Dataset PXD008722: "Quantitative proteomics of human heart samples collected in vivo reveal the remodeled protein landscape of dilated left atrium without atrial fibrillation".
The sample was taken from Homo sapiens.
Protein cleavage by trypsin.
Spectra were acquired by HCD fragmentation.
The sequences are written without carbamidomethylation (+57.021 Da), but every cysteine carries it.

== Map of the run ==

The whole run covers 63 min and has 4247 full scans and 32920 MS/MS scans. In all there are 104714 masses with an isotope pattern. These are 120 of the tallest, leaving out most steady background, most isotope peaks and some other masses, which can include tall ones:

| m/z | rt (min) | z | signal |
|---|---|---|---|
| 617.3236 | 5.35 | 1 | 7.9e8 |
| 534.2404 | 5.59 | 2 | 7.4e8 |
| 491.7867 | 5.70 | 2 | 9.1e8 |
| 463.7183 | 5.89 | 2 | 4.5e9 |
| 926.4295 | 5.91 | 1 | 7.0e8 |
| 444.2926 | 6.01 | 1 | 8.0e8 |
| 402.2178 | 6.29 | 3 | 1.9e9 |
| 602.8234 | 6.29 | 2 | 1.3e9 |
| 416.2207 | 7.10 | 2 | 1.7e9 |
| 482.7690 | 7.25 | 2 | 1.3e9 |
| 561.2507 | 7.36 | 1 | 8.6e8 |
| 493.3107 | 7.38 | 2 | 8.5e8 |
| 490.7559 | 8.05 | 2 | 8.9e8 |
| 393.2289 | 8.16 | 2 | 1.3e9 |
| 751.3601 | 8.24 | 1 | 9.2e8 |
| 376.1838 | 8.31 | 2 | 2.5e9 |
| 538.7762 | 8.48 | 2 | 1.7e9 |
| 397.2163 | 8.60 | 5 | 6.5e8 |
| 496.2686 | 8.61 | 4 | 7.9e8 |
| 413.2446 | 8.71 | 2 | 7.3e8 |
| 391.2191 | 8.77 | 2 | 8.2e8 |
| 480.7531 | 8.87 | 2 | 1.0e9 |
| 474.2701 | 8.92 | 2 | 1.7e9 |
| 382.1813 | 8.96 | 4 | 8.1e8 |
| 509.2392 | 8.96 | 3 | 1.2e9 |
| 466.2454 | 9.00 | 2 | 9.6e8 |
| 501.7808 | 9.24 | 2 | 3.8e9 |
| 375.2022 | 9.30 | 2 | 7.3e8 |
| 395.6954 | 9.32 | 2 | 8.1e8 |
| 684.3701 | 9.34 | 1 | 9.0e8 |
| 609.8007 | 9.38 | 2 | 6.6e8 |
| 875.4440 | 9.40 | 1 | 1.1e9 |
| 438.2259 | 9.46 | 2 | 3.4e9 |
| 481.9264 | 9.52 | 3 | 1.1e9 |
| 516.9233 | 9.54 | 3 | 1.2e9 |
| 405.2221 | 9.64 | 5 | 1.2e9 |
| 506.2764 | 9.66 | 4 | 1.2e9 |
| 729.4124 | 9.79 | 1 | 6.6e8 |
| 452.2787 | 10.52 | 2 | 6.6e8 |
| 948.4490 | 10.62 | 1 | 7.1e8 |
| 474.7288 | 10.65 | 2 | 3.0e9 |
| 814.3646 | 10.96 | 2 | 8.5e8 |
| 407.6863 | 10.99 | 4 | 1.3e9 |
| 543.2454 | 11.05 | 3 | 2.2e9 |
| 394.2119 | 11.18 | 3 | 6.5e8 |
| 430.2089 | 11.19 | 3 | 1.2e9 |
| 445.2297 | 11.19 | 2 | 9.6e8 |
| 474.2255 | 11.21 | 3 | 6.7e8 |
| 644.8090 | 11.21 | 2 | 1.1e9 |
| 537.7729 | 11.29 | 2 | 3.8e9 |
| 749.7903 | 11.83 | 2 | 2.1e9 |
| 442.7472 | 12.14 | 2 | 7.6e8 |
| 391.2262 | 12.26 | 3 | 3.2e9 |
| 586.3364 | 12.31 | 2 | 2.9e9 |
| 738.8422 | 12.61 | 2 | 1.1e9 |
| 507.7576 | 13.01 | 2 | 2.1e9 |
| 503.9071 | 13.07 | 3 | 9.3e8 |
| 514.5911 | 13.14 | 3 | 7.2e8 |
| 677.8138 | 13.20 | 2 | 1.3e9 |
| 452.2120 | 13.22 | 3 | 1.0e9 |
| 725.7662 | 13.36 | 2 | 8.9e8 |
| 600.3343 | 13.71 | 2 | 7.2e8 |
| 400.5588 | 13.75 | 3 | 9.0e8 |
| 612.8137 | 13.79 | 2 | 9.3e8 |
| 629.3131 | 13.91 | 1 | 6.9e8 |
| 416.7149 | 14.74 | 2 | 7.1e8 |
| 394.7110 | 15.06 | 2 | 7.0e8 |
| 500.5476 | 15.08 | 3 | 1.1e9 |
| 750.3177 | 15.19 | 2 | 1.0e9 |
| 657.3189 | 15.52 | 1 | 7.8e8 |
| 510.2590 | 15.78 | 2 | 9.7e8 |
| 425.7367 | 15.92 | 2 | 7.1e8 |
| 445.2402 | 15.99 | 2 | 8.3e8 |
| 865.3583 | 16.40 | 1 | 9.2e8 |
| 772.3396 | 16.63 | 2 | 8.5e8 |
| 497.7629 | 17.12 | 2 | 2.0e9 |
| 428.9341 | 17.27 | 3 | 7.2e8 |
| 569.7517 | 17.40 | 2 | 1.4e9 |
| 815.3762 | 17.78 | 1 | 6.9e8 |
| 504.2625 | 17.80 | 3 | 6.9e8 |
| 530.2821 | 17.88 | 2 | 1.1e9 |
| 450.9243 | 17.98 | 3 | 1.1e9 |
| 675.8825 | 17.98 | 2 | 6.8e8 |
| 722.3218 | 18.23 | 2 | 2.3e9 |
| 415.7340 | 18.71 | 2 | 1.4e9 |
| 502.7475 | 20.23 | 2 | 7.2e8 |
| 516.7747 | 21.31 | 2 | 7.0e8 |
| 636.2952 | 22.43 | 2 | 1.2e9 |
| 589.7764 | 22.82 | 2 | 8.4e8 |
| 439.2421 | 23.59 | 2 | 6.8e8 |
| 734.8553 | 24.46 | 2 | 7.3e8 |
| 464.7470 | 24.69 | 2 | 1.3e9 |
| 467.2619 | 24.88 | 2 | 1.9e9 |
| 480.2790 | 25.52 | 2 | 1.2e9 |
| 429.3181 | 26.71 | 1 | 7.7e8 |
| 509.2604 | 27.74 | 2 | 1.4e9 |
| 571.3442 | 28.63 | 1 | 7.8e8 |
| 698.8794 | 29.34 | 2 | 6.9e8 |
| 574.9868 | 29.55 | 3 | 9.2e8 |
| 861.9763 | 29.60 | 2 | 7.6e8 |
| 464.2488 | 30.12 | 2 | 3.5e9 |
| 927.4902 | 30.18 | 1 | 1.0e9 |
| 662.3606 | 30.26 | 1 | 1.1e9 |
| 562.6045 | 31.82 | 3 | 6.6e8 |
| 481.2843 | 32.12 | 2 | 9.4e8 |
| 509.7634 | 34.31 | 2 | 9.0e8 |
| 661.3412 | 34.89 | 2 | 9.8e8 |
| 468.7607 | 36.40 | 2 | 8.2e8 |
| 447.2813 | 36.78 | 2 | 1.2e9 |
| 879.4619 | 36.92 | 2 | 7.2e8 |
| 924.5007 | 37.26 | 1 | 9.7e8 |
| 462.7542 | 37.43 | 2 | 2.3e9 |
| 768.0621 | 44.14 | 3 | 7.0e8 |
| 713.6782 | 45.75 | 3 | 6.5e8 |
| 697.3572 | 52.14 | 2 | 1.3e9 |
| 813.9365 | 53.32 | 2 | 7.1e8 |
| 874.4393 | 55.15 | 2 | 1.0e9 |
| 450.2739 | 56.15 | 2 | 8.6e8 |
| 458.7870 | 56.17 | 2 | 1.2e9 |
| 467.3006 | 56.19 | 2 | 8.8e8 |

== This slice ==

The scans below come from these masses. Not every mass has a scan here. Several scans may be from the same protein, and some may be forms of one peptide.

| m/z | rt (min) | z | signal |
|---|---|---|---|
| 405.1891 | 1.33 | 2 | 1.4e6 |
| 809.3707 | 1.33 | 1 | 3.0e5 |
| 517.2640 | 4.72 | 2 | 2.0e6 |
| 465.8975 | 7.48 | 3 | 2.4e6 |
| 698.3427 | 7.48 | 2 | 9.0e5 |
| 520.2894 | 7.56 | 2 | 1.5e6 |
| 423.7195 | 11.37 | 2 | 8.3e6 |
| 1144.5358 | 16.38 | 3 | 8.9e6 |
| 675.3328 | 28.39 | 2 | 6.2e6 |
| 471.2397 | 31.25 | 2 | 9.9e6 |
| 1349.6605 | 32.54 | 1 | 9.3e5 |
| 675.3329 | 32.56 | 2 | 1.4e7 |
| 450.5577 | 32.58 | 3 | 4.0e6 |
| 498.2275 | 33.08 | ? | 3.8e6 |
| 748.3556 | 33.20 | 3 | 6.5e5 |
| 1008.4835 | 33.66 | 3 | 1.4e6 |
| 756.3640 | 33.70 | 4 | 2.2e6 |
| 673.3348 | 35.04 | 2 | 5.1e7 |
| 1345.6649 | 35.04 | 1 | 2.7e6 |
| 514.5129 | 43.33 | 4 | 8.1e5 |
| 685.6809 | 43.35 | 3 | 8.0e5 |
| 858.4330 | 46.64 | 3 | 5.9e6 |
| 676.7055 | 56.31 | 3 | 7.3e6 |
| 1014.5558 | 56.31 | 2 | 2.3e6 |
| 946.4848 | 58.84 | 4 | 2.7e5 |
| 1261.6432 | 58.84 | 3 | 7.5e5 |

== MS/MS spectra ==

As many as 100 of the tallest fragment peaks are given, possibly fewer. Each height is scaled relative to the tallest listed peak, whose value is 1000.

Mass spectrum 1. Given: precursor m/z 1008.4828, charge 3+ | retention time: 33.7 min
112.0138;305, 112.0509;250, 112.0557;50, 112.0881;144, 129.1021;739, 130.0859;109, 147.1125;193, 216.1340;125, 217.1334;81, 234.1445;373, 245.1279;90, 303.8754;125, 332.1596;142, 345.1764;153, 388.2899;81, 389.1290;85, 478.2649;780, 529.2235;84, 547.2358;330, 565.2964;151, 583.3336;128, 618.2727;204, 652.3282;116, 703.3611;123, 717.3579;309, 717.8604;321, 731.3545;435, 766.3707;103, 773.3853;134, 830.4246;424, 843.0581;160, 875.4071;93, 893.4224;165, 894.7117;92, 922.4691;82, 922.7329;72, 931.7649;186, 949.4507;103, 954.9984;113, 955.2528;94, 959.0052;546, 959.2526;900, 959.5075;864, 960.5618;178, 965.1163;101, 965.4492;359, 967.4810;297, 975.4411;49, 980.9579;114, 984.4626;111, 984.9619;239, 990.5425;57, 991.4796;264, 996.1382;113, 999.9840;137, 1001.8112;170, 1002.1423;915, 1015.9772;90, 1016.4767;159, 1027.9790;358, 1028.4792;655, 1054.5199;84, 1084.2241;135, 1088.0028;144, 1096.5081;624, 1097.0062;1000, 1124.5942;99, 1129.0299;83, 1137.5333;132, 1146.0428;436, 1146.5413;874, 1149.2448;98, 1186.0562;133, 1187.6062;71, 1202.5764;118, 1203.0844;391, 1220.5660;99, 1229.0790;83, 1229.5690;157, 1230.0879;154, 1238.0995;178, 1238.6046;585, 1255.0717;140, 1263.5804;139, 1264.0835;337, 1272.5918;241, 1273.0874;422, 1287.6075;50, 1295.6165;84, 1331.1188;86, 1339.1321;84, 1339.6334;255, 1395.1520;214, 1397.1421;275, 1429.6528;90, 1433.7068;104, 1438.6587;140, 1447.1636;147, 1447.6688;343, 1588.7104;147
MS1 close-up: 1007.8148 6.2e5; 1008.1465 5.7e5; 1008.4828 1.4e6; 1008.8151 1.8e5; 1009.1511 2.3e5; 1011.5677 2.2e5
Putative peptide: KTDSDAIVHSAFNSDTNRAPQNSSPFSK at M+2
Conf.: 99%
Ion assignments: 112.0881 is imm(R-NH3), 129.1021 is y1-H2O, 130.0859 is y1-NH3, 147.1125 is y1, 216.1340 is y2-H2O, 217.1334 is int(PF-CO), 234.1445 is y2, 245.1279 is int(PF), 332.1596 is int(SPF), 345.1764 is b3, 389.1290 is int(DSDA), 478.2649 is y4, 529.2235 is b5-H2O, 547.2358 is b5, 565.2964 is y5, 618.2727 is b6, 652.3282 is y6, 703.3611 is a7, 717.3579 is y13(2+), 717.8604 is y13(2+) M+1, 731.3545 is b7, 766.3707 is y7, 830.4246 is b8, 875.4071 is y16(2+), 965.1163 is y27(3+), 965.4492 is y27(3+) M+1, 967.4810 is b9, 984.4626 is y18(2+), 984.9619 is y18(2+) M+1, 991.4796 is y9, 1001.8112 is precursor-H2O(3+), 1002.1423 is precursor-NH3(3+), 1015.9772 is b19(2+), 1016.4767 is b19(2+) M+1, 1027.9790 is y19(2+), 1028.4792 is y19(2+) M+1, 1054.5199 is b10, 1088.0028 is y20-NH3(2+), 1096.5081 is y20(2+), 1097.0062 is y20(2+) M+1, 1137.5333 is y21-NH3(2+), 1146.0428 is y21(2+), 1146.5413 is y21(2+) M+1, 1202.5764 is y22(2+), 1203.0844 is y22(2+) M+1, 1220.5660 is b23-NH3(2+), 1229.0790 is b23(2+), 1238.0995 is y23(2+), 1238.6046 is y23(2+) M+1, 1263.5804 is b24-H2O(2+), 1264.0835 is b24-NH3(2+), 1272.5918 is b24(2+), 1273.0874 is b24(2+) M+1, 1295.6165 is y24(2+), 1339.1321 is y25(2+), 1339.6334 is y25(2+) M+1, 1429.6528 is b27-NH3(2+), 1433.7068 is y13, 1438.6587 is y27-NH3(2+), 1447.1636 is y27(2+), 1447.6688 is y27(2+) M+1, 1588.7104 is b15

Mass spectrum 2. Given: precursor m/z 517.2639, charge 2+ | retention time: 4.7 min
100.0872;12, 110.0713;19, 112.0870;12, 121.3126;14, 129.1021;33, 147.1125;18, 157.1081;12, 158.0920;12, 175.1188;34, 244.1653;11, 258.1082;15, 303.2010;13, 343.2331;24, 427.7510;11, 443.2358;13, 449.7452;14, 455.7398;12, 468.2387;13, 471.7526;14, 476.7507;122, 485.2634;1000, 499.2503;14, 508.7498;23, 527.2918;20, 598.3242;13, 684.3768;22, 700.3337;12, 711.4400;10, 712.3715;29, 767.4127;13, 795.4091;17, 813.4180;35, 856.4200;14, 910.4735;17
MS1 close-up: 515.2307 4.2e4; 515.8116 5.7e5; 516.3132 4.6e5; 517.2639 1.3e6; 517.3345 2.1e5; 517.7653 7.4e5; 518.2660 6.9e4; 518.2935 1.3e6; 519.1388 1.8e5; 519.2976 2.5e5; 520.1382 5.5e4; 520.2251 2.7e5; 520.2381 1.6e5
Putative peptide: RLQEANM[+15.9949]R
Conf.: 90%
Ion assignments: 112.0870 is imm(R-NH3), 157.1081 is y1-H2O, 158.0920 is y1-NH3, 175.1188 is y1, 443.2358 is y4-CH4SO, 485.2634 is precursor-CH4SO(2+), 508.7498 is precursor-NH3(2+), 527.2918 is b4, 598.3242 is b5, 684.3768 is a6, 700.3337 is y6-CH4SO, 712.3715 is b6, 795.4091 is b7-CH4SO, 813.4180 is y7-CH4SO

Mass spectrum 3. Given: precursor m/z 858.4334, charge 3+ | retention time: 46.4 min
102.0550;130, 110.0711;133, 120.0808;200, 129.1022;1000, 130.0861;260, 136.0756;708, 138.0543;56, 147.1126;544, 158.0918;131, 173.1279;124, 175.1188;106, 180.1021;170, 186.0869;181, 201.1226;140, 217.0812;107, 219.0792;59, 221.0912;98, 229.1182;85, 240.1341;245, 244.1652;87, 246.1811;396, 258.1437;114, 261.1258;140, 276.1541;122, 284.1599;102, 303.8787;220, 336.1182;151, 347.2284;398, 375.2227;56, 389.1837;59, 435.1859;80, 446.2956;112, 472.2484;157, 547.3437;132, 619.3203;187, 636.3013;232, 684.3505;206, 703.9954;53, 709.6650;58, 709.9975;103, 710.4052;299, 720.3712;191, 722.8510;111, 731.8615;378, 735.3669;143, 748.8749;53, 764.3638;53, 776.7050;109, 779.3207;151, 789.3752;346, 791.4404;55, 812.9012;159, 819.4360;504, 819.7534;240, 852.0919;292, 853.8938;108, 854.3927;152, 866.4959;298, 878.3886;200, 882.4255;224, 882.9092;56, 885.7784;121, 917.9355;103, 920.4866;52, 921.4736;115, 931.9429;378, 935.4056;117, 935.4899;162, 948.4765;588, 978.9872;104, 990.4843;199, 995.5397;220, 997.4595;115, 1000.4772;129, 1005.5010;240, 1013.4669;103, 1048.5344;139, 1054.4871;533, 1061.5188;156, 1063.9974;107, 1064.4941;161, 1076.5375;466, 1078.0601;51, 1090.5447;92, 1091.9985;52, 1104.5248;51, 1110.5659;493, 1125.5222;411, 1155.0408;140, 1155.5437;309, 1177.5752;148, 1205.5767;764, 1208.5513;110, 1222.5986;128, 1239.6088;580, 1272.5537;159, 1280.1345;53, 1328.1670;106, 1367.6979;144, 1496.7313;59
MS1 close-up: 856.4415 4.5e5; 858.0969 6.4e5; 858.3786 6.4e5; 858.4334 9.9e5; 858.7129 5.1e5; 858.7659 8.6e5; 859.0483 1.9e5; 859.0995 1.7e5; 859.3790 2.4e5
Putative peptide: not identified

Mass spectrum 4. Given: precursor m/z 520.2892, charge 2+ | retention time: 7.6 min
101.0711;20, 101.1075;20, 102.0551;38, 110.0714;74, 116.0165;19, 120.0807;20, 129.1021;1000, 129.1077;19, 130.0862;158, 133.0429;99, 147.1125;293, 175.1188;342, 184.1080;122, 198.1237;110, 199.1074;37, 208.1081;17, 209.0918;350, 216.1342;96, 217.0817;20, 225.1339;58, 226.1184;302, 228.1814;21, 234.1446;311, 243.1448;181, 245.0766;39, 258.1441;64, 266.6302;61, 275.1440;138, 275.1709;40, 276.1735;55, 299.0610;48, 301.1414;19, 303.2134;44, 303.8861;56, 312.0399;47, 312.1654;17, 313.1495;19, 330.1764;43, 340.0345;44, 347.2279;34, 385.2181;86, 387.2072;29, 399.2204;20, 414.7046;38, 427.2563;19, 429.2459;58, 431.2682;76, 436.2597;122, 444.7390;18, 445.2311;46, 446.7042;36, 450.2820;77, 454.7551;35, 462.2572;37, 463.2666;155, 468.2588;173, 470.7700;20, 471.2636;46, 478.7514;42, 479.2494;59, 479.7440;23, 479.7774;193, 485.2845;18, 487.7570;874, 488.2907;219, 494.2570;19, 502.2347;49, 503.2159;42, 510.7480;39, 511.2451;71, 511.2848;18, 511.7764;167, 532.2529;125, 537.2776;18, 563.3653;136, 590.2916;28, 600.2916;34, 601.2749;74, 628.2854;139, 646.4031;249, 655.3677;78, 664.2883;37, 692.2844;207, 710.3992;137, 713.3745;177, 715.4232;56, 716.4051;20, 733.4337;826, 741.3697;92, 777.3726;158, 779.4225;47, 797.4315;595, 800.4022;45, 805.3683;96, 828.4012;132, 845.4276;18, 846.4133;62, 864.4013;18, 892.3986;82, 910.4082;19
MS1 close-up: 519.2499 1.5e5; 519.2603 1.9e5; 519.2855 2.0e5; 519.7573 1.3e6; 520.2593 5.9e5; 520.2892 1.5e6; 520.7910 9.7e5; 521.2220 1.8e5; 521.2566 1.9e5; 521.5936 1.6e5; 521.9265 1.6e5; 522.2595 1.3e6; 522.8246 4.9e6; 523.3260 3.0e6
Putative peptide: NKSM[+15.9949]LFKR
Conf.: 99%
Ion assignments: 101.1075 is imm(K), 120.0807 is imm(F), 175.1188 is y1, 225.1339 is b2-H2O, 226.1184 is b2-NH3, 243.1448 is b2, 303.2134 is y2, 312.1654 is b3-H2O, 313.1495 is b3-NH3, 330.1764 is b3, 399.2204 is y6(2+), 431.2682 is y7-CH4SO(2+), 450.2820 is y3, 454.7551 is y7-NH3(2+), 463.2666 is y7(2+), 488.2907 is precursor-CH4SO(2+), 511.2848 is precursor-H2O(2+), 511.7764 is precursor-NH3(2+), 563.3653 is y4, 590.2916 is b5, 646.4031 is y5-CH4SO, 710.3992 is y5, 733.4337 is y6-CH4SO, 779.4225 is y6-H2O, 797.4315 is y6
Likely co-fragmented peptide: RVEM[+15.9949]CISK [z=2] - 147.1125 is y1, 234.1446 is y2, 347.2279 is y3, 385.2181 is b3, 532.2529 is b4, 692.2844 is b5, 805.3683 is b6, 892.3986 is b7

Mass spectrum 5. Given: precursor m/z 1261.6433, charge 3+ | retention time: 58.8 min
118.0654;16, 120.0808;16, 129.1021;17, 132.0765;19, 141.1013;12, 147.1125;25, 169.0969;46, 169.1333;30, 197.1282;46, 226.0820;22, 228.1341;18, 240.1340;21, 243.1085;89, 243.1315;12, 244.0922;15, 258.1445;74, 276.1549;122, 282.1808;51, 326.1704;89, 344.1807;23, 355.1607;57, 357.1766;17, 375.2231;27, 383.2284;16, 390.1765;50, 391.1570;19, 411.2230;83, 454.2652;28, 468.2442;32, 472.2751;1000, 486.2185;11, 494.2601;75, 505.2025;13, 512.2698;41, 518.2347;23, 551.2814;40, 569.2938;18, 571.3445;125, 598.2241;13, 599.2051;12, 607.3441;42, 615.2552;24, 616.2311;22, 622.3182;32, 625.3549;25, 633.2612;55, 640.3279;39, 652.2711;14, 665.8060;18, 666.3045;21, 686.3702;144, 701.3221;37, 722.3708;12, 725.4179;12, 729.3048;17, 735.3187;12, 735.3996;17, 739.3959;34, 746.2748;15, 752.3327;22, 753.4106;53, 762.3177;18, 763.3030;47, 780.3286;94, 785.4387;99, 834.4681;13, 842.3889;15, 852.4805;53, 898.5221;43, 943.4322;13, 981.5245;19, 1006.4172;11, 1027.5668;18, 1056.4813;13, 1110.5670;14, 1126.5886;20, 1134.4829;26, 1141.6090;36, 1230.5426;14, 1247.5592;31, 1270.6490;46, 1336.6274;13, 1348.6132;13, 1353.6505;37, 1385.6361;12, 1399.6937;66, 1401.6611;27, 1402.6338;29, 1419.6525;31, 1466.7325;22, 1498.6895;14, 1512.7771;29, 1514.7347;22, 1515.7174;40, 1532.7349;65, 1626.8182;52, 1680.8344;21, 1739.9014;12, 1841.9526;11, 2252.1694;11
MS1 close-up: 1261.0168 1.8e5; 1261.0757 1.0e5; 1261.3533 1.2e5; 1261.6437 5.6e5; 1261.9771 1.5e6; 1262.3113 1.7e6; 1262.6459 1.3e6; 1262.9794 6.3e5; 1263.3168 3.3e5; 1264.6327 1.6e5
Putative peptide: NQFQDFPEQLTALPALETINLEENEIVDVPVEK
Conf.: 99%
Ion assignments: 120.0808 is imm(F), 129.1021 is y1-H2O, 141.1013 is int(PA-CO), 147.1125 is y1, 169.0969 is int(PA), 169.1333 is int(VP-CO), 197.1282 is int(VP), 226.0820 is b2-NH3, 228.1341 is int(IN), 243.1085 is b2, 243.1315 is int(LE), 244.0922 is int(QD), 258.1445 is y2-H2O, 276.1549 is y2, 282.1808 is int(ALP), 326.1704 is int(PVE), 344.1807 is int(LET), 355.1607 is int(PEQ), 357.1766 is int(NLE), 375.2231 is y3, 383.2284 is int(TALP), 390.1765 is b3, 411.2230 is int(PALE), 454.2652 is y4-H2O, 468.2442 is int(PEQL), 472.2751 is y4, 486.2185 is int(NLEE), 512.2698 is int(PALET), 518.2347 is b4, 569.2938 is int(PEQLT), 571.3445 is y5, 615.2552 is b5-H2O, 616.2311 is b5-NH3, 625.3549 is int(PALETI), 633.2612 is b5, 640.3279 is int(PEQLTA), 686.3702 is y6, 752.3327 is a6, 762.3177 is b6-H2O, 763.3030 is b6-NH3, 780.3286 is b6, 785.4387 is y7, 898.5221 is y8, 1006.4172 is b8, 1027.5668 is y9, 1134.4829 is b9, 1141.6090 is y10, 1230.5426 is b10-NH3, 1247.5592 is b10, 1270.6490 is y11, 1348.6132 is b11, 1399.6937 is y12, 1402.6338 is b12-NH3, 1419.6525 is b12, 1512.7771 is y13, 1514.7347 is b13-H2O, 1515.7174 is b13-NH3, 1532.7349 is b13, 1626.8182 is y14, 1739.9014 is y15

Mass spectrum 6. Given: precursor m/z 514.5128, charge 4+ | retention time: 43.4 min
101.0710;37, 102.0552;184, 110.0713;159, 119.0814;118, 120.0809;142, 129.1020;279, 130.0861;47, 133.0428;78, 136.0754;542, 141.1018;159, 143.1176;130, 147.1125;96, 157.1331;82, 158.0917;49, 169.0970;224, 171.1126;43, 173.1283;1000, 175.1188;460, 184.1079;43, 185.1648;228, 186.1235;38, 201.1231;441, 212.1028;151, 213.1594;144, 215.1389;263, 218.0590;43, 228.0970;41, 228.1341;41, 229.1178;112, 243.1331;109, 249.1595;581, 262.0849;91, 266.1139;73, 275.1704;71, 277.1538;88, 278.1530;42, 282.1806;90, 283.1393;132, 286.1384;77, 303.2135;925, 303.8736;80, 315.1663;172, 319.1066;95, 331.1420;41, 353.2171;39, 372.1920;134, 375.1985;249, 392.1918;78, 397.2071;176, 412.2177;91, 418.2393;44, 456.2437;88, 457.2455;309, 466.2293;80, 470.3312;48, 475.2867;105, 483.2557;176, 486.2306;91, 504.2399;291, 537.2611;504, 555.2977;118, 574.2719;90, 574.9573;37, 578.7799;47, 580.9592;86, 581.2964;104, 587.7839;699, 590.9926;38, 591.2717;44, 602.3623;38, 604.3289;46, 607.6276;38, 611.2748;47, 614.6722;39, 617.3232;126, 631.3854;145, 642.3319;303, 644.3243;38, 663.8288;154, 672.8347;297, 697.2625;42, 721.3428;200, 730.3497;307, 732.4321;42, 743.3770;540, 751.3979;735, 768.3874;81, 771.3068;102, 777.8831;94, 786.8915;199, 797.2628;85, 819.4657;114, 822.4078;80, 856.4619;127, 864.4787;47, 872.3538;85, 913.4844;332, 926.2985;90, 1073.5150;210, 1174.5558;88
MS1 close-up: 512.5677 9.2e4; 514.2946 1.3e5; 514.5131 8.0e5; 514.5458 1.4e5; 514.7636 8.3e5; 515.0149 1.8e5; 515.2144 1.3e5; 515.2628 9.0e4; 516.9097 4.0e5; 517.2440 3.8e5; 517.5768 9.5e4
Putative peptide: SLNPALDGLTCGLTSHDKR
Conf.: 99%
Ion assignments: 110.0713 is imm(H), 133.0428 is imm(C(cam)), 141.1018 is int(PA-CO), 143.1176 is int(GL-CO), 158.0917 is y1-NH3, 169.0970 is int(PA), 171.1126 is int(GL), 173.1283 is a2, 175.1188 is y1, 184.1079 is int(NP-CO), 201.1231 is b2, 212.1028 is int(NP), 215.1389 is int(LT), 218.0590 is int(CG), 228.1341 is int(LN), 229.1178 is int(LD), 262.0849 is int(TC), 278.1530 is y4(2+), 282.1806 is int(PAL), 283.1393 is int(NPA), 286.1384 is int(LDG), 303.2135 is y2, 315.1663 is b3, 319.1066 is int(TCG), 331.1420 is int(CGL), 372.1920 is y6(2+), 392.1918 is y10(3+), 397.2071 is int(PALD), 412.2177 is b4, 418.2393 is y3, 457.2455 is y8(2+), 466.2293 is b5-NH3, 483.2557 is b5, 537.2611 is y9(2+), 555.2977 is y4, 578.7799 is y10-H2O(2+), 580.9592 is y16(3+), 581.2964 is y16(3+) M+1, 587.7839 is y10(2+), 642.3319 is y5, 644.3243 is y11(2+), 663.8288 is y12-H2O(2+), 672.8347 is y12(2+), 721.3428 is y13-H2O(2+), 730.3497 is y13(2+), 743.3770 is y6, 768.3874 is b8, 777.8831 is y14-H2O(2+), 786.8915 is y14(2+), 822.4078 is y15(2+), 856.4619 is y7, 913.4844 is y8, 1073.5150 is y9, 1174.5558 is y10

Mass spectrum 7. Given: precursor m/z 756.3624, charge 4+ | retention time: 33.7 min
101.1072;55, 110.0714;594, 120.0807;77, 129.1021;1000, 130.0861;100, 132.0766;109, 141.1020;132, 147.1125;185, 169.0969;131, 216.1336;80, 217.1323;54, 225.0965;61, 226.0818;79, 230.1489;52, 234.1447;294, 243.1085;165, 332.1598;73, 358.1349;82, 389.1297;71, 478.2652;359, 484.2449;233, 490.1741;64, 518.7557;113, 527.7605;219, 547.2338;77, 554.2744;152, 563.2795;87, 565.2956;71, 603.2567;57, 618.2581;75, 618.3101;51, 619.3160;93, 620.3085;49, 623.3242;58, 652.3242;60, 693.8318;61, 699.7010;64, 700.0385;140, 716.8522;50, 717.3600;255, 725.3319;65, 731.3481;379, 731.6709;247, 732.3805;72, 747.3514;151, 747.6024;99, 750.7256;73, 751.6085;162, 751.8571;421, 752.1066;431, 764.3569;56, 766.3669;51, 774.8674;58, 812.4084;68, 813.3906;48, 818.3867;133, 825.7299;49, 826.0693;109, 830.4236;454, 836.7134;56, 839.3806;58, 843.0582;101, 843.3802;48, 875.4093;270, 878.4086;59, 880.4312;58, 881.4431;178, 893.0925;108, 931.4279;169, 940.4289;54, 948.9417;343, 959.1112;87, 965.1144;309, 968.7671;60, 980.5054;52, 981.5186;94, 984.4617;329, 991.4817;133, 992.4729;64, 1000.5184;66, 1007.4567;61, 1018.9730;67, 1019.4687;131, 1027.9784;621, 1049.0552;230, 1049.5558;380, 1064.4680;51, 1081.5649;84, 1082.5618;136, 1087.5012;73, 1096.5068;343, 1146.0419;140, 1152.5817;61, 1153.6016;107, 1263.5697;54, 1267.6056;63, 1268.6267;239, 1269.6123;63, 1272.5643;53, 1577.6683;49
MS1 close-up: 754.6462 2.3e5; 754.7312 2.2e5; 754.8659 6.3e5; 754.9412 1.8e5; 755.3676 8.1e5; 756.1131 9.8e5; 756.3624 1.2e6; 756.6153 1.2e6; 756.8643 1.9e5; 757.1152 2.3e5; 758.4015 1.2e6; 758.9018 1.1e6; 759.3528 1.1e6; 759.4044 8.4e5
Putative peptide: KTDSDAIVHSAFNSDTNRAPQNSSPFSK at M+1
Conf.: 99%
Ion assignments: 101.1072 is a1, 110.0714 is imm(H), 120.0807 is imm(F), 129.1021 is y1-H2O, 130.0861 is y1-NH3, 141.1020 is int(AP-CO), 147.1125 is y1, 169.0969 is int(AP), 216.1336 is y2-H2O, 225.0965 is int(HS), 230.1489 is b2, 234.1447 is y2, 243.1085 is int(QN), 332.1598 is int(SPF), 389.1297 is int(DSDA), 478.2652 is y4, 484.2449 is b9(2+), 518.7557 is b10-H2O(2+), 527.7605 is b10(2+), 547.2338 is b5, 554.2744 is b11-H2O(2+), 563.2795 is b11(2+), 565.2956 is y5, 652.3242 is y6, 693.8318 is b13(2+), 717.3600 is y13(2+), 731.3481 is b7, 751.6085 is precursor-H2O(4+), 751.8571 is precursor-NH3(4+), 752.1066 is precursor-NH3(4+) M+1, 764.3569 is y21(3+), 766.3669 is y7, 774.8674 is y14(2+), 812.4084 is b8-H2O, 813.3906 is b8-NH3, 818.3867 is y15(2+), 825.7299 is y23(3+), 826.0693 is y23(3+) M+1, 830.4236 is b8, 875.4093 is y16(2+), 893.0925 is y25(3+), 931.4279 is y26(3+), 940.4289 is y17-NH3(2+), 948.9417 is y17(2+), 959.1112 is b27(3+), 965.1144 is y27(3+), 984.4617 is y18(2+), 991.4817 is y9, 1007.4567 is b19-NH3(2+), 1018.9730 is y19-H2O(2+), 1019.4687 is y19-NH3(2+), 1027.9784 is y19(2+), 1087.5012 is y20-H2O(2+), 1096.5068 is y20(2+), 1146.0419 is y21(2+), 1263.5697 is b24-H2O(2+)

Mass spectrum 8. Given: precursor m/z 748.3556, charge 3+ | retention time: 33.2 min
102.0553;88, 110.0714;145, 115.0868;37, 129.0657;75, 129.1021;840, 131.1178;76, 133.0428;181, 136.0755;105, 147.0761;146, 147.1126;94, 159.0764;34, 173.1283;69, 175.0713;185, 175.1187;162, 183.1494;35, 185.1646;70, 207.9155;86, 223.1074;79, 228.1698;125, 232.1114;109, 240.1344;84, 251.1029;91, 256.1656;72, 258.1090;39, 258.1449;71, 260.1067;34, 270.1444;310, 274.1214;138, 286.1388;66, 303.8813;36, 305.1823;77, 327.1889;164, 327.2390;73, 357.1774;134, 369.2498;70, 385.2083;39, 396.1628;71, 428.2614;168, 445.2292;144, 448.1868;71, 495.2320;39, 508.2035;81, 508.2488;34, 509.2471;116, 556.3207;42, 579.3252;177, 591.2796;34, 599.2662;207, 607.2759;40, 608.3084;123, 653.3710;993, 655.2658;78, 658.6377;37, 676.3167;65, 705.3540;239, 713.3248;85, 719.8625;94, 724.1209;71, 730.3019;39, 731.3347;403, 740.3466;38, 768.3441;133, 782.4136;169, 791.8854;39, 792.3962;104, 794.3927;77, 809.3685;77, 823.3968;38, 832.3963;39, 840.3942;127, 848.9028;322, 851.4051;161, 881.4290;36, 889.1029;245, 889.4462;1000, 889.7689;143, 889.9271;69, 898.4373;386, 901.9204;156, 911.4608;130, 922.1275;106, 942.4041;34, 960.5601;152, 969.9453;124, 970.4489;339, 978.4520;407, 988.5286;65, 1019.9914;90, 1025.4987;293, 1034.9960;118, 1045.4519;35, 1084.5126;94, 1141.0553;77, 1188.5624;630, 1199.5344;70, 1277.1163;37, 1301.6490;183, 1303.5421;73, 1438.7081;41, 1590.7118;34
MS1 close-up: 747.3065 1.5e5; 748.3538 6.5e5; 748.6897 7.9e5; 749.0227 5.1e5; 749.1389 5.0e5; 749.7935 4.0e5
Putative peptide: SSLCVNGSHIYNEEPQGPVR
Conf.: 99%
Ion assignments: 102.0553 is imm(E), 110.0714 is imm(H), 133.0428 is imm(C(cam)), 136.0755 is imm(Y), 147.0761 is a2, 175.0713 is b2, 175.1187 is y1, 232.1114 is int(CV-CO), 260.1067 is int(CV), 270.1444 is b3-H2O, 274.1214 is int(LC), 327.1889 is y6(2+), 396.1628 is int(NGSH), 428.2614 is y4, 448.1868 is b4, 556.3207 is y5, 653.3710 is y6, 719.8625 is y12(2+), 731.3347 is b13(2+), 782.4136 is y7, 791.8854 is y14(2+), 840.3942 is y15-NH3(2+), 848.9028 is y15(2+), 889.4462 is y16-H2O(2+), 889.9271 is y16-NH3(2+), 898.4373 is y16(2+), 911.4608 is y8, 942.4041 is b9, 969.9453 is y17-NH3(2+), 978.4520 is y17(2+), 1025.4987 is y9, 1034.9960 is y18(2+), 1188.5624 is y10, 1301.6490 is y11, 1438.7081 is y12

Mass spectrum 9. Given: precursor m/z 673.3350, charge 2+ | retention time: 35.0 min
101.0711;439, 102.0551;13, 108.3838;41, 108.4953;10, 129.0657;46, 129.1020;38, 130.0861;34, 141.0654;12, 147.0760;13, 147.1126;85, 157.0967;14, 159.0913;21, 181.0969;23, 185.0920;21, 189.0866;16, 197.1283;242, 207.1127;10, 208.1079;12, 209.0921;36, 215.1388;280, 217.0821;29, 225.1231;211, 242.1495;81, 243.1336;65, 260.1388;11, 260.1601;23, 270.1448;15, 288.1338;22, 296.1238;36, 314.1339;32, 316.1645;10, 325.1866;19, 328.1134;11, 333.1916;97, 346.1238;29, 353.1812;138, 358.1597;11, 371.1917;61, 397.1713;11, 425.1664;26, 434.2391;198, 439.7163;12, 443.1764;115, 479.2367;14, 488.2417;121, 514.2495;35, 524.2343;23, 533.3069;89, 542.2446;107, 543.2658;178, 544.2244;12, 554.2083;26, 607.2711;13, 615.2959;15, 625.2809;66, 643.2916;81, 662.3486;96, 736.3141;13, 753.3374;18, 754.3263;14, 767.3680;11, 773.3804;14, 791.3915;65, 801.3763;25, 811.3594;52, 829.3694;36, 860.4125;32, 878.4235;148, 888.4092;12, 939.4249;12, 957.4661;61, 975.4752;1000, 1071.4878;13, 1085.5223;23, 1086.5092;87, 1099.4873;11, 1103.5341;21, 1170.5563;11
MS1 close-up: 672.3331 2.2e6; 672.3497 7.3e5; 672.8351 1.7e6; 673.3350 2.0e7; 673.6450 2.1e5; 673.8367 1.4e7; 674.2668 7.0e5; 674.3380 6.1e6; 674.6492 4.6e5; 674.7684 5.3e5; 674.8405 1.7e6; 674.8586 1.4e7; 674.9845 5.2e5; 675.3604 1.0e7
Putative peptide: ELQPSEEVTWK
Conf.: 99%
Ion assignments: 101.0711 is imm(Q), 102.0551 is a1, 129.1020 is y1-H2O, 130.0861 is y1-NH3, 147.1126 is y1, 157.0967 is int(PS-CO), 159.0913 is imm(W), 185.0920 is int(PS), 189.0866 is int(SE-CO), 215.1388 is a2, 217.0821 is int(SE), 225.1231 is b2-H2O, 242.1495 is int(LQ), 243.1336 is b2, 260.1388 is int(TW-CO), 288.1338 is int(TW), 296.1238 is int(PSE-H2O), 314.1339 is int(PSE), 316.1645 is y2-NH3, 328.1134 is int(SEE-H2O), 333.1916 is y2, 346.1238 is int(SEE), 353.1812 is b3-H2O, 358.1597 is int(EEV), 371.1917 is b3, 434.2391 is y3, 439.7163 is y7(2+), 443.1764 is int(PSEE), 479.2367 is y8-H2O(2+), 488.2417 is y8(2+), 533.3069 is y4, 542.2446 is int(PSEEV), 543.2658 is y9-H2O(2+), 643.2916 is int(PSEEVT), 662.3486 is y5, 773.3804 is y6-H2O, 791.3915 is y6, 860.4125 is y7-H2O, 878.4235 is y7, 957.4661 is y8-H2O, 975.4752 is y8, 1085.5223 is y9-H2O, 1086.5092 is y9-NH3, 1103.5341 is y9

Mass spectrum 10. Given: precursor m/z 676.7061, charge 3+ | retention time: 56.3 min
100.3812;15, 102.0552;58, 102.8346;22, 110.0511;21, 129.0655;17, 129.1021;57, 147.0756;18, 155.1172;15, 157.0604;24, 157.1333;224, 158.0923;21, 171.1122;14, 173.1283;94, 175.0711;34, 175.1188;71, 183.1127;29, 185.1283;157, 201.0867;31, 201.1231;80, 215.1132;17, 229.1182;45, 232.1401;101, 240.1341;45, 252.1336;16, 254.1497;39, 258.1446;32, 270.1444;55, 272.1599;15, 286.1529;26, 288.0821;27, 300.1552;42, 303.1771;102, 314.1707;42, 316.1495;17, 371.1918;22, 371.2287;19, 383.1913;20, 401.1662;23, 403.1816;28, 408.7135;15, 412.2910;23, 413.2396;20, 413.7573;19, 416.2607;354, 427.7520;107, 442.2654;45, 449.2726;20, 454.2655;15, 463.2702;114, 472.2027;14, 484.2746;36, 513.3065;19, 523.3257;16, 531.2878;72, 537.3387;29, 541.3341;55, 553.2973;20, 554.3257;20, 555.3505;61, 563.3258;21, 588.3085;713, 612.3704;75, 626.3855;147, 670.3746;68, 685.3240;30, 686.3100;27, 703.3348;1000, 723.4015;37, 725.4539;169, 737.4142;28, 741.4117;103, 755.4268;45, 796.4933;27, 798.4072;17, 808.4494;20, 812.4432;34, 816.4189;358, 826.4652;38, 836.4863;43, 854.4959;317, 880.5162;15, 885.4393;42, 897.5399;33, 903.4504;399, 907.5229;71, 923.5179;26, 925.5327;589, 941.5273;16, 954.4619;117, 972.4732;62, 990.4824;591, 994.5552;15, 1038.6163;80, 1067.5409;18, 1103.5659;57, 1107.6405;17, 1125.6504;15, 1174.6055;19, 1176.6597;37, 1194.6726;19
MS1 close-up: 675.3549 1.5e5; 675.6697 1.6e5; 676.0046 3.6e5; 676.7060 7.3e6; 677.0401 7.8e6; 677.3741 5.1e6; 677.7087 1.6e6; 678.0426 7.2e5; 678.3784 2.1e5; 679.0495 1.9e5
Putative peptide: AIEKLAVEALSSLDGDLAGR
Conf.: 99%
Ion assignments: 102.0552 is imm(E), 129.0655 is int(AG), 147.0756 is int(SS-CO), 157.0604 is int(SS-H2O), 157.1333 is a2, 158.0923 is y1-NH3, 171.1122 is int(AV), 173.1283 is int(LS-CO), 175.0711 is int(SS), 175.1188 is y1, 183.1127 is int(LS-H2O), 185.1283 is b2, 201.0867 is int(EA), 201.1231 is int(LS), 215.1132 is y2-NH3, 229.1182 is int(VE), 232.1401 is y2, 240.1341 is int(EK-H2O), 254.1497 is int(ALS-H2O), 258.1446 is int(EK), 272.1599 is int(ALS), 286.1529 is y3-NH3, 288.0821 is int(DGD), 300.1552 is int(AVE), 303.1771 is y3, 314.1707 is b3, 316.1495 is int(SLD), 371.1918 is int(AVEA), 371.2287 is int(IEK), 401.1662 is int(LDGD), 403.1816 is int(SSLD), 408.7135 is y8(2+), 412.2910 is int(KLAV), 413.2396 is int(LAVE), 416.2607 is y4, 427.7520 is b8(2+), 442.2654 is b4, 454.2655 is b9-H2O(2+), 463.2702 is b9(2+), 531.2878 is y5, 537.3387 is b5-H2O, 554.3257 is b11-H2O(2+), 555.3505 is b5, 563.3258 is b11(2+), 588.3085 is y6, 626.3855 is b6, 685.3240 is y7-H2O, 686.3100 is y7-NH3, 703.3348 is y7, 725.4539 is b7, 798.4072 is y8-H2O, 816.4189 is y8, 836.4863 is b8-H2O, 854.4959 is b8, 885.4393 is y9-H2O, 897.5399 is a9, 903.4504 is y9, 907.5229 is b9-H2O, 925.5327 is b9, 972.4732 is y10-H2O, 990.4824 is y10, 1038.6163 is b10, 1103.5659 is y11, 1107.6405 is b11-H2O, 1125.6504 is b11, 1174.6055 is y12, 1194.6726 is b12-H2O

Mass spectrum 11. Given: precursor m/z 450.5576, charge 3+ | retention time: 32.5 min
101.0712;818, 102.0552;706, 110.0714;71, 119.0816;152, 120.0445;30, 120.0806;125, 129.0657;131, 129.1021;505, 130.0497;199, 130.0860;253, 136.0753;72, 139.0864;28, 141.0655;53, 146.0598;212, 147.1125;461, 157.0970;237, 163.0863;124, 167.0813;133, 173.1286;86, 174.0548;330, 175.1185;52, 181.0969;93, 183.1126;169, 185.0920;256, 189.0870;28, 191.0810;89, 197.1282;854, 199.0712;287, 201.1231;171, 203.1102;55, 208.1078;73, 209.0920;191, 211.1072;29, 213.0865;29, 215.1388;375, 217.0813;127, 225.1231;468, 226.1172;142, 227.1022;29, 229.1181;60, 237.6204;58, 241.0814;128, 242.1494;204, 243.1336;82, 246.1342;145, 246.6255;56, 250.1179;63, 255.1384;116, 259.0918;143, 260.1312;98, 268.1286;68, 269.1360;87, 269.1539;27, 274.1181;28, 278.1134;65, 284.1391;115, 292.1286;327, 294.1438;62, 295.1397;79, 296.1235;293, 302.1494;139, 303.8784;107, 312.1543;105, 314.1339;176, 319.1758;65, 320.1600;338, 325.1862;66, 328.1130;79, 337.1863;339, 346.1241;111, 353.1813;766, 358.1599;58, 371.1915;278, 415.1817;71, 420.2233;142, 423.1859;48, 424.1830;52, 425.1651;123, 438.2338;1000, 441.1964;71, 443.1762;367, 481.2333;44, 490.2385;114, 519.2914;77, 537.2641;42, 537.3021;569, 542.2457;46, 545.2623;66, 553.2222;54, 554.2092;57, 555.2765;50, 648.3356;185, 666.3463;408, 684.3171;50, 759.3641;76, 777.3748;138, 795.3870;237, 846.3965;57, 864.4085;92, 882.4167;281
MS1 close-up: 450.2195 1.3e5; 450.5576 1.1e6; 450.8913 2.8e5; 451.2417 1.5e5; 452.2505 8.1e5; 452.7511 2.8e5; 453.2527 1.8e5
Relative to scan 9, this peptide measures about 4.00 Da heavier. Shared peaks include that scan's b2, b3 and y1. Shifted by that mass: scan 9's y2 to 337.1863, y3 to 438.2338, y4 to 537.3021, y5 to 666.3463, y6 to 795.3870.
Putative peptide: ELQPSEEVTW[+3.9949]K
Conf.: 90%
Ion assignments: 101.0712 is imm(Q), 102.0552 is a1, 129.1021 is y1-H2O, 130.0860 is y1-NH3, 147.1125 is y1, 157.0970 is int(PS-CO), 167.0813 is int(PS-H2O), 173.1286 is int(VT-CO), 183.1126 is int(VT-H2O), 185.0920 is int(PS), 189.0870 is int(SE-CO), 199.0712 is int(SE-H2O), 201.1231 is int(VT), 211.1072 is y3-NH3(2+), 215.1388 is a2, 217.0813 is int(SE), 225.1231 is b2-H2O, 226.1172 is int(QP), 229.1181 is int(EV), 241.0814 is int(EE-H2O), 242.1494 is int(LQ), 243.1336 is b2, 259.0918 is int(EE), 269.1539 is y4(2+), 274.1181 is int(TW[+3.9949]-H2O), 292.1286 is int(TW[+3.9949]), 296.1235 is int(PSE-H2O), 314.1339 is int(PSE), 319.1758 is y2-H2O, 320.1600 is y2-NH3, 328.1130 is int(SEE-H2O), 337.1863 is y2, 346.1241 is int(SEE), 353.1813 is b3-H2O, 358.1599 is int(EEV), 371.1915 is b3, 420.2233 is y3-H2O, 438.2338 is y3, 443.1762 is int(PSEE), 481.2333 is y8-H2O(2+), 490.2385 is y8(2+), 519.2914 is y4-H2O, 537.2641 is b5-H2O, 537.3021 is y4, 542.2457 is int(PSEEV), 545.2623 is y9-H2O(2+), 555.2765 is b5, 648.3356 is y5-H2O, 666.3463 is y5, 684.3171 is b6, 777.3748 is y6-H2O, 795.3870 is y6, 864.4085 is y7-H2O, 882.4167 is y7

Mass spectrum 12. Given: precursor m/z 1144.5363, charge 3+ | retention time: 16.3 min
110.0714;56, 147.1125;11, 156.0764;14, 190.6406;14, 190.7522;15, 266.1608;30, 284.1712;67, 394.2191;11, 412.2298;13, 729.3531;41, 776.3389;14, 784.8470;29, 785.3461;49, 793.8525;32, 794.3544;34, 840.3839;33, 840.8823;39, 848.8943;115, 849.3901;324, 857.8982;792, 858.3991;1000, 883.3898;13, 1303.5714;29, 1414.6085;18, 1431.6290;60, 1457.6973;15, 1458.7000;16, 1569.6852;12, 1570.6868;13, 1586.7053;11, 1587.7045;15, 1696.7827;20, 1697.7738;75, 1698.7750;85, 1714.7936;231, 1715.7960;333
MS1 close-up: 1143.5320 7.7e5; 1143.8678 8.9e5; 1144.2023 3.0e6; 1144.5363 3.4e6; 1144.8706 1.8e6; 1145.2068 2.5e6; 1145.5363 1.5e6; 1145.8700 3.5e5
Putative peptide: unidentified

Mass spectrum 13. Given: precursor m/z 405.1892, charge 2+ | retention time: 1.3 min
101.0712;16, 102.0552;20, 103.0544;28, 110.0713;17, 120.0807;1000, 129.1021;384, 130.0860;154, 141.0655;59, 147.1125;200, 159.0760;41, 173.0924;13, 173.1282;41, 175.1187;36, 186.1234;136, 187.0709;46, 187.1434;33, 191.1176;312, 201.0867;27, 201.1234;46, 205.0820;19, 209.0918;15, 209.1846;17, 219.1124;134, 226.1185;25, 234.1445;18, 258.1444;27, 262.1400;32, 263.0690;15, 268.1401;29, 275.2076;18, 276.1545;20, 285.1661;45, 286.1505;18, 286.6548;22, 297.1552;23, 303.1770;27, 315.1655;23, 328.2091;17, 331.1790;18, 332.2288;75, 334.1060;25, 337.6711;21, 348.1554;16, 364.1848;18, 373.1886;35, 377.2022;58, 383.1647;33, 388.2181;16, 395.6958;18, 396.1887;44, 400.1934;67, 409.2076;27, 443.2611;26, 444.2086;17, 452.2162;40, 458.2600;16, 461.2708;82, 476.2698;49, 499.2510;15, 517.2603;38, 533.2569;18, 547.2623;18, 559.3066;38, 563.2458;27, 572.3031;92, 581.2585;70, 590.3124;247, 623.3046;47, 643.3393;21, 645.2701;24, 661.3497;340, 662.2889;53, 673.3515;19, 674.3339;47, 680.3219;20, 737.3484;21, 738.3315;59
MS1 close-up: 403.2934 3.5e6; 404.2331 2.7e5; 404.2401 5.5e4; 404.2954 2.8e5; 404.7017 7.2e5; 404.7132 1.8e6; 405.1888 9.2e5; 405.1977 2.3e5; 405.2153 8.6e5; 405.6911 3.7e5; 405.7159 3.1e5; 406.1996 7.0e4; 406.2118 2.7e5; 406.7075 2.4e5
Putative peptide: ADM[+15.9949]VTEK
Conf.: 99%
Ion assignments: 102.0552 is imm(E), 129.1021 is y1-H2O, 130.0860 is y1-NH3, 147.1125 is y1, 159.0760 is a2, 187.0709 is b2, 258.1444 is y2-H2O, 276.1545 is y2, 334.1060 is b3, 373.1886 is precursor-CH4SO(2+), 377.2022 is y3, 458.2600 is y4-H2O, 476.2698 is y4, 559.3066 is y5-CH4SO, 623.3046 is y5, 674.3339 is y6-CH4SO, 738.3315 is y6

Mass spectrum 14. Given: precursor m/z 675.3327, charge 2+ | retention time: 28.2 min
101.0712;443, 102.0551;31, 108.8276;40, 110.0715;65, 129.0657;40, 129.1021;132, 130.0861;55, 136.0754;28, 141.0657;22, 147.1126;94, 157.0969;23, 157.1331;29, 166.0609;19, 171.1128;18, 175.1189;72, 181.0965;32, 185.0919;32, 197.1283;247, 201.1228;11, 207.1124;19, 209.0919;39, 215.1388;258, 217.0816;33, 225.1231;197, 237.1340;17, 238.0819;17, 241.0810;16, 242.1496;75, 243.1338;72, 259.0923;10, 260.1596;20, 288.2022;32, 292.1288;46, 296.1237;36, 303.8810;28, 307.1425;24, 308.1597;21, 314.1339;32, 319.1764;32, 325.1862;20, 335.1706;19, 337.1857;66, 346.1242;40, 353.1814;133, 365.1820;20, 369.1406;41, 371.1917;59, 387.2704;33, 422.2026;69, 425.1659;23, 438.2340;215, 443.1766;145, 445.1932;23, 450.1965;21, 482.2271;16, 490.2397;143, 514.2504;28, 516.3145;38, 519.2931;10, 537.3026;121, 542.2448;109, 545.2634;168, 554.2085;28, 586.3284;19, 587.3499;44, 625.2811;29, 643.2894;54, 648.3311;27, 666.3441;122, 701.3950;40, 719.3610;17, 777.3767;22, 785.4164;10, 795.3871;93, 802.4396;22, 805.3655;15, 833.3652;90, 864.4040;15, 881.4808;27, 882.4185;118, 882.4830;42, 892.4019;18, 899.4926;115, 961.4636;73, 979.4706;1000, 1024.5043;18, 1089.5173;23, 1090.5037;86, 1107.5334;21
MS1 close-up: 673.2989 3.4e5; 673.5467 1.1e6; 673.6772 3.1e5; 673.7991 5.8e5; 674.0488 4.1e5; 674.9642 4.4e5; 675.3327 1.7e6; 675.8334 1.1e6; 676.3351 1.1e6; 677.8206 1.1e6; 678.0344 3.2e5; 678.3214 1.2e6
The same neutral mass as scan 11, at another charge, but 4 min earlier. The peaks in common include scan 11's y1, y2, y3, y4, y5, y6, y7 and y8(2+).
Putative peptide: ELQPSEEVTW[+3.9949]K
Conf.: 90%
Ion assignments: 101.0712 is imm(Q), 102.0551 is a1, 129.1021 is y1-H2O, 130.0861 is y1-NH3, 147.1126 is y1, 157.0969 is int(PS-CO), 185.0919 is int(PS), 201.1228 is int(VT), 215.1388 is a2, 217.0816 is int(SE), 225.1231 is b2-H2O, 241.0810 is int(EE-H2O), 242.1496 is int(LQ), 243.1338 is b2, 259.0923 is int(EE), 292.1288 is int(TW[+3.9949]), 296.1237 is int(PSE-H2O), 314.1339 is int(PSE), 319.1764 is y2-H2O, 337.1857 is y2, 346.1242 is int(SEE), 353.1814 is b3-H2O, 371.1917 is b3, 438.2340 is y3, 443.1766 is int(PSEE), 445.1932 is int(SEEV), 490.2397 is y8(2+), 519.2931 is y4-H2O, 537.3026 is y4, 542.2448 is int(PSEEV), 545.2634 is y9-H2O(2+), 643.2894 is int(PSEEVT), 648.3311 is y5-H2O, 666.3441 is y5, 777.3767 is y6-H2O, 795.3871 is y6, 864.4040 is y7-H2O, 882.4185 is y7, 961.4636 is y8-H2O, 979.4706 is y8, 1089.5173 is y9-H2O, 1090.5037 is y9-NH3, 1107.5334 is y9

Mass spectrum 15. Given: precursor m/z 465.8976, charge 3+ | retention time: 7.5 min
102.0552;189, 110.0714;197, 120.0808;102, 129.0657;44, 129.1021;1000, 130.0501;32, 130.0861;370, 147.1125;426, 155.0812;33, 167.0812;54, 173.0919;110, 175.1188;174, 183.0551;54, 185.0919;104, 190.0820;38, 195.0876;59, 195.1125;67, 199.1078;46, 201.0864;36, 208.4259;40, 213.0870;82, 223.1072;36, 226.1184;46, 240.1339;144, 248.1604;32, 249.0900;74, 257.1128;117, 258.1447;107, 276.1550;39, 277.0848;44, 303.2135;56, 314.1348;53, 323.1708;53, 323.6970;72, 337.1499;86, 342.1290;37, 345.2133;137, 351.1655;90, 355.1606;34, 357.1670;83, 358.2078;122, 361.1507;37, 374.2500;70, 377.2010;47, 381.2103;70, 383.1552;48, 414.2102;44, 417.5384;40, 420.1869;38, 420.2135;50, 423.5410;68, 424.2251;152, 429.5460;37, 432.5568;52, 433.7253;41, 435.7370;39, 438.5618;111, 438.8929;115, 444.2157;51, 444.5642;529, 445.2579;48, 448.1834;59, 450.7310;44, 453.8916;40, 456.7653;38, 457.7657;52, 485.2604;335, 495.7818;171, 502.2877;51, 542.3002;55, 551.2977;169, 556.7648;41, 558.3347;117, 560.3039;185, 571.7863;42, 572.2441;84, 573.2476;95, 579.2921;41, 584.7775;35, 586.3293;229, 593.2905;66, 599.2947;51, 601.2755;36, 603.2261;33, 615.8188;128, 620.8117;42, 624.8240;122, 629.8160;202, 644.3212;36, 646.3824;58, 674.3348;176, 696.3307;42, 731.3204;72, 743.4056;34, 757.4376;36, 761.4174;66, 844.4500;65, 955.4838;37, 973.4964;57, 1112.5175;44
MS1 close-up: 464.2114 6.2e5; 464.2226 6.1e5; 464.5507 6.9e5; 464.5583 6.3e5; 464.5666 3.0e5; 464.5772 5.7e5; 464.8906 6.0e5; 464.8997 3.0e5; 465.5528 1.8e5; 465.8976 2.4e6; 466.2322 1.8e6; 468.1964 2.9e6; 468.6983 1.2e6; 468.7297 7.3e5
Putative peptide: M[+15.9949]EETKDRLTEK
Conf.: 99%
Ion assignments: 102.0552 is imm(E), 129.1021 is y1-H2O, 130.0861 is y1-NH3, 147.1125 is y1, 213.0870 is b2-CH4SO, 249.0900 is a2, 258.1447 is y2-H2O, 276.1550 is y2, 277.0848 is b2, 323.6970 is y5(2+), 342.1290 is b3-CH4SO, 377.2010 is y3, 381.2103 is y6(2+), 444.5642 is precursor-CH4SO(3+), 445.2579 is y7(2+), 495.7818 is y8(2+), 551.2977 is y9-H2O(2+), 560.3039 is y9(2+), 615.8188 is y10-H2O(2+), 624.8240 is y10(2+), 646.3824 is y5, 743.4056 is y6-H2O, 761.4174 is y6, 955.4838 is b8-CH4SO

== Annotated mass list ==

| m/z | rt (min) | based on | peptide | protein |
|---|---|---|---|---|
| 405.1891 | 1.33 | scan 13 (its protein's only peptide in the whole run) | ADM[+15.9949]VTEK | STAT6 (rests on one peptide) |
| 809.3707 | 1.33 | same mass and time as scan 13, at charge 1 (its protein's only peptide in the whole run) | ADM[+15.9949]VTEK | STAT6 (rests on one peptide) |
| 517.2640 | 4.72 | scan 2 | RLQEANM[+15.9949]R | RABGAP1 |
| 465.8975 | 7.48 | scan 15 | M[+15.9949]EETKDRLTEK | FAM210A |
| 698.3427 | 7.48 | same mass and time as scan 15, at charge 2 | M[+15.9949]EETKDRLTEK | FAM210A |
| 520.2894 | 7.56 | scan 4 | NKSM[+15.9949]LFKR | NDUFB1 |
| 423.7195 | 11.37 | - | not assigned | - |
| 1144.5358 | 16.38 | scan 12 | not assigned | - |
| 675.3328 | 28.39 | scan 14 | ELQPSEEVTW[+3.9949]K | NDUFB1 |
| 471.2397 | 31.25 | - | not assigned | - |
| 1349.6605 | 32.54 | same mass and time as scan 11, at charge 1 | ELQPSEEVTW[+3.9949]K | NDUFB1 |
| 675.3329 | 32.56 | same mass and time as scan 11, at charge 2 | ELQPSEEVTW[+3.9949]K | NDUFB1 |
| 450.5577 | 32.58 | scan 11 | ELQPSEEVTW[+3.9949]K | NDUFB1 |
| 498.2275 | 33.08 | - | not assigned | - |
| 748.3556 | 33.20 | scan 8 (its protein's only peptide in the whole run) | SSLCVNGSHIYNEEPQGPVR | RAB11FIP5 (rests on one peptide) |
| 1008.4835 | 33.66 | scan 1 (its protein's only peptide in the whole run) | KTDSDAIVHSAFNSDTNRAPQNSSPFSK at M+2 | PPP1R3A (rests on one peptide) |
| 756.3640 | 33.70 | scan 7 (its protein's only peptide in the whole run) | KTDSDAIVHSAFNSDTNRAPQNSSPFSK at M+1 | PPP1R3A (rests on one peptide) |
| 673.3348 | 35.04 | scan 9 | ELQPSEEVTWK | NDUFB1 |
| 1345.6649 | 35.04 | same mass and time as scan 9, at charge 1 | ELQPSEEVTWK | NDUFB1 |
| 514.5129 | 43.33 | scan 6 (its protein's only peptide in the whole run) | SLNPALDGLTCGLTSHDKR | WDR47 (rests on one peptide) |
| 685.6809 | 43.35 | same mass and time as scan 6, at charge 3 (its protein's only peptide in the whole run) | SLNPALDGLTCGLTSHDKR | WDR47 (rests on one peptide) |
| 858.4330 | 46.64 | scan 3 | not assigned | - |
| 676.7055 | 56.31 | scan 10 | AIEKLAVEALSSLDGDLAGR | CKB |
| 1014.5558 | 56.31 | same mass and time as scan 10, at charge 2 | AIEKLAVEALSSLDGDLAGR | CKB |
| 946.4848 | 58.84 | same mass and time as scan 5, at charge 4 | NQFQDFPEQLTALPALETINLEENEIVDVPVEK | LRRC20 |
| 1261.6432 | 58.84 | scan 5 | NQFQDFPEQLTALPALETINLEENEIVDVPVEK | LRRC20 |

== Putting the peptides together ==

- Scans 4, 9, 11 and 14: 2 peptides of NADH dehydrogenase [ubiquinone] 1 beta subcomplex subunit 1 (NDUFB1, O75438). These scans cover residues 40-58 of its 58 residues.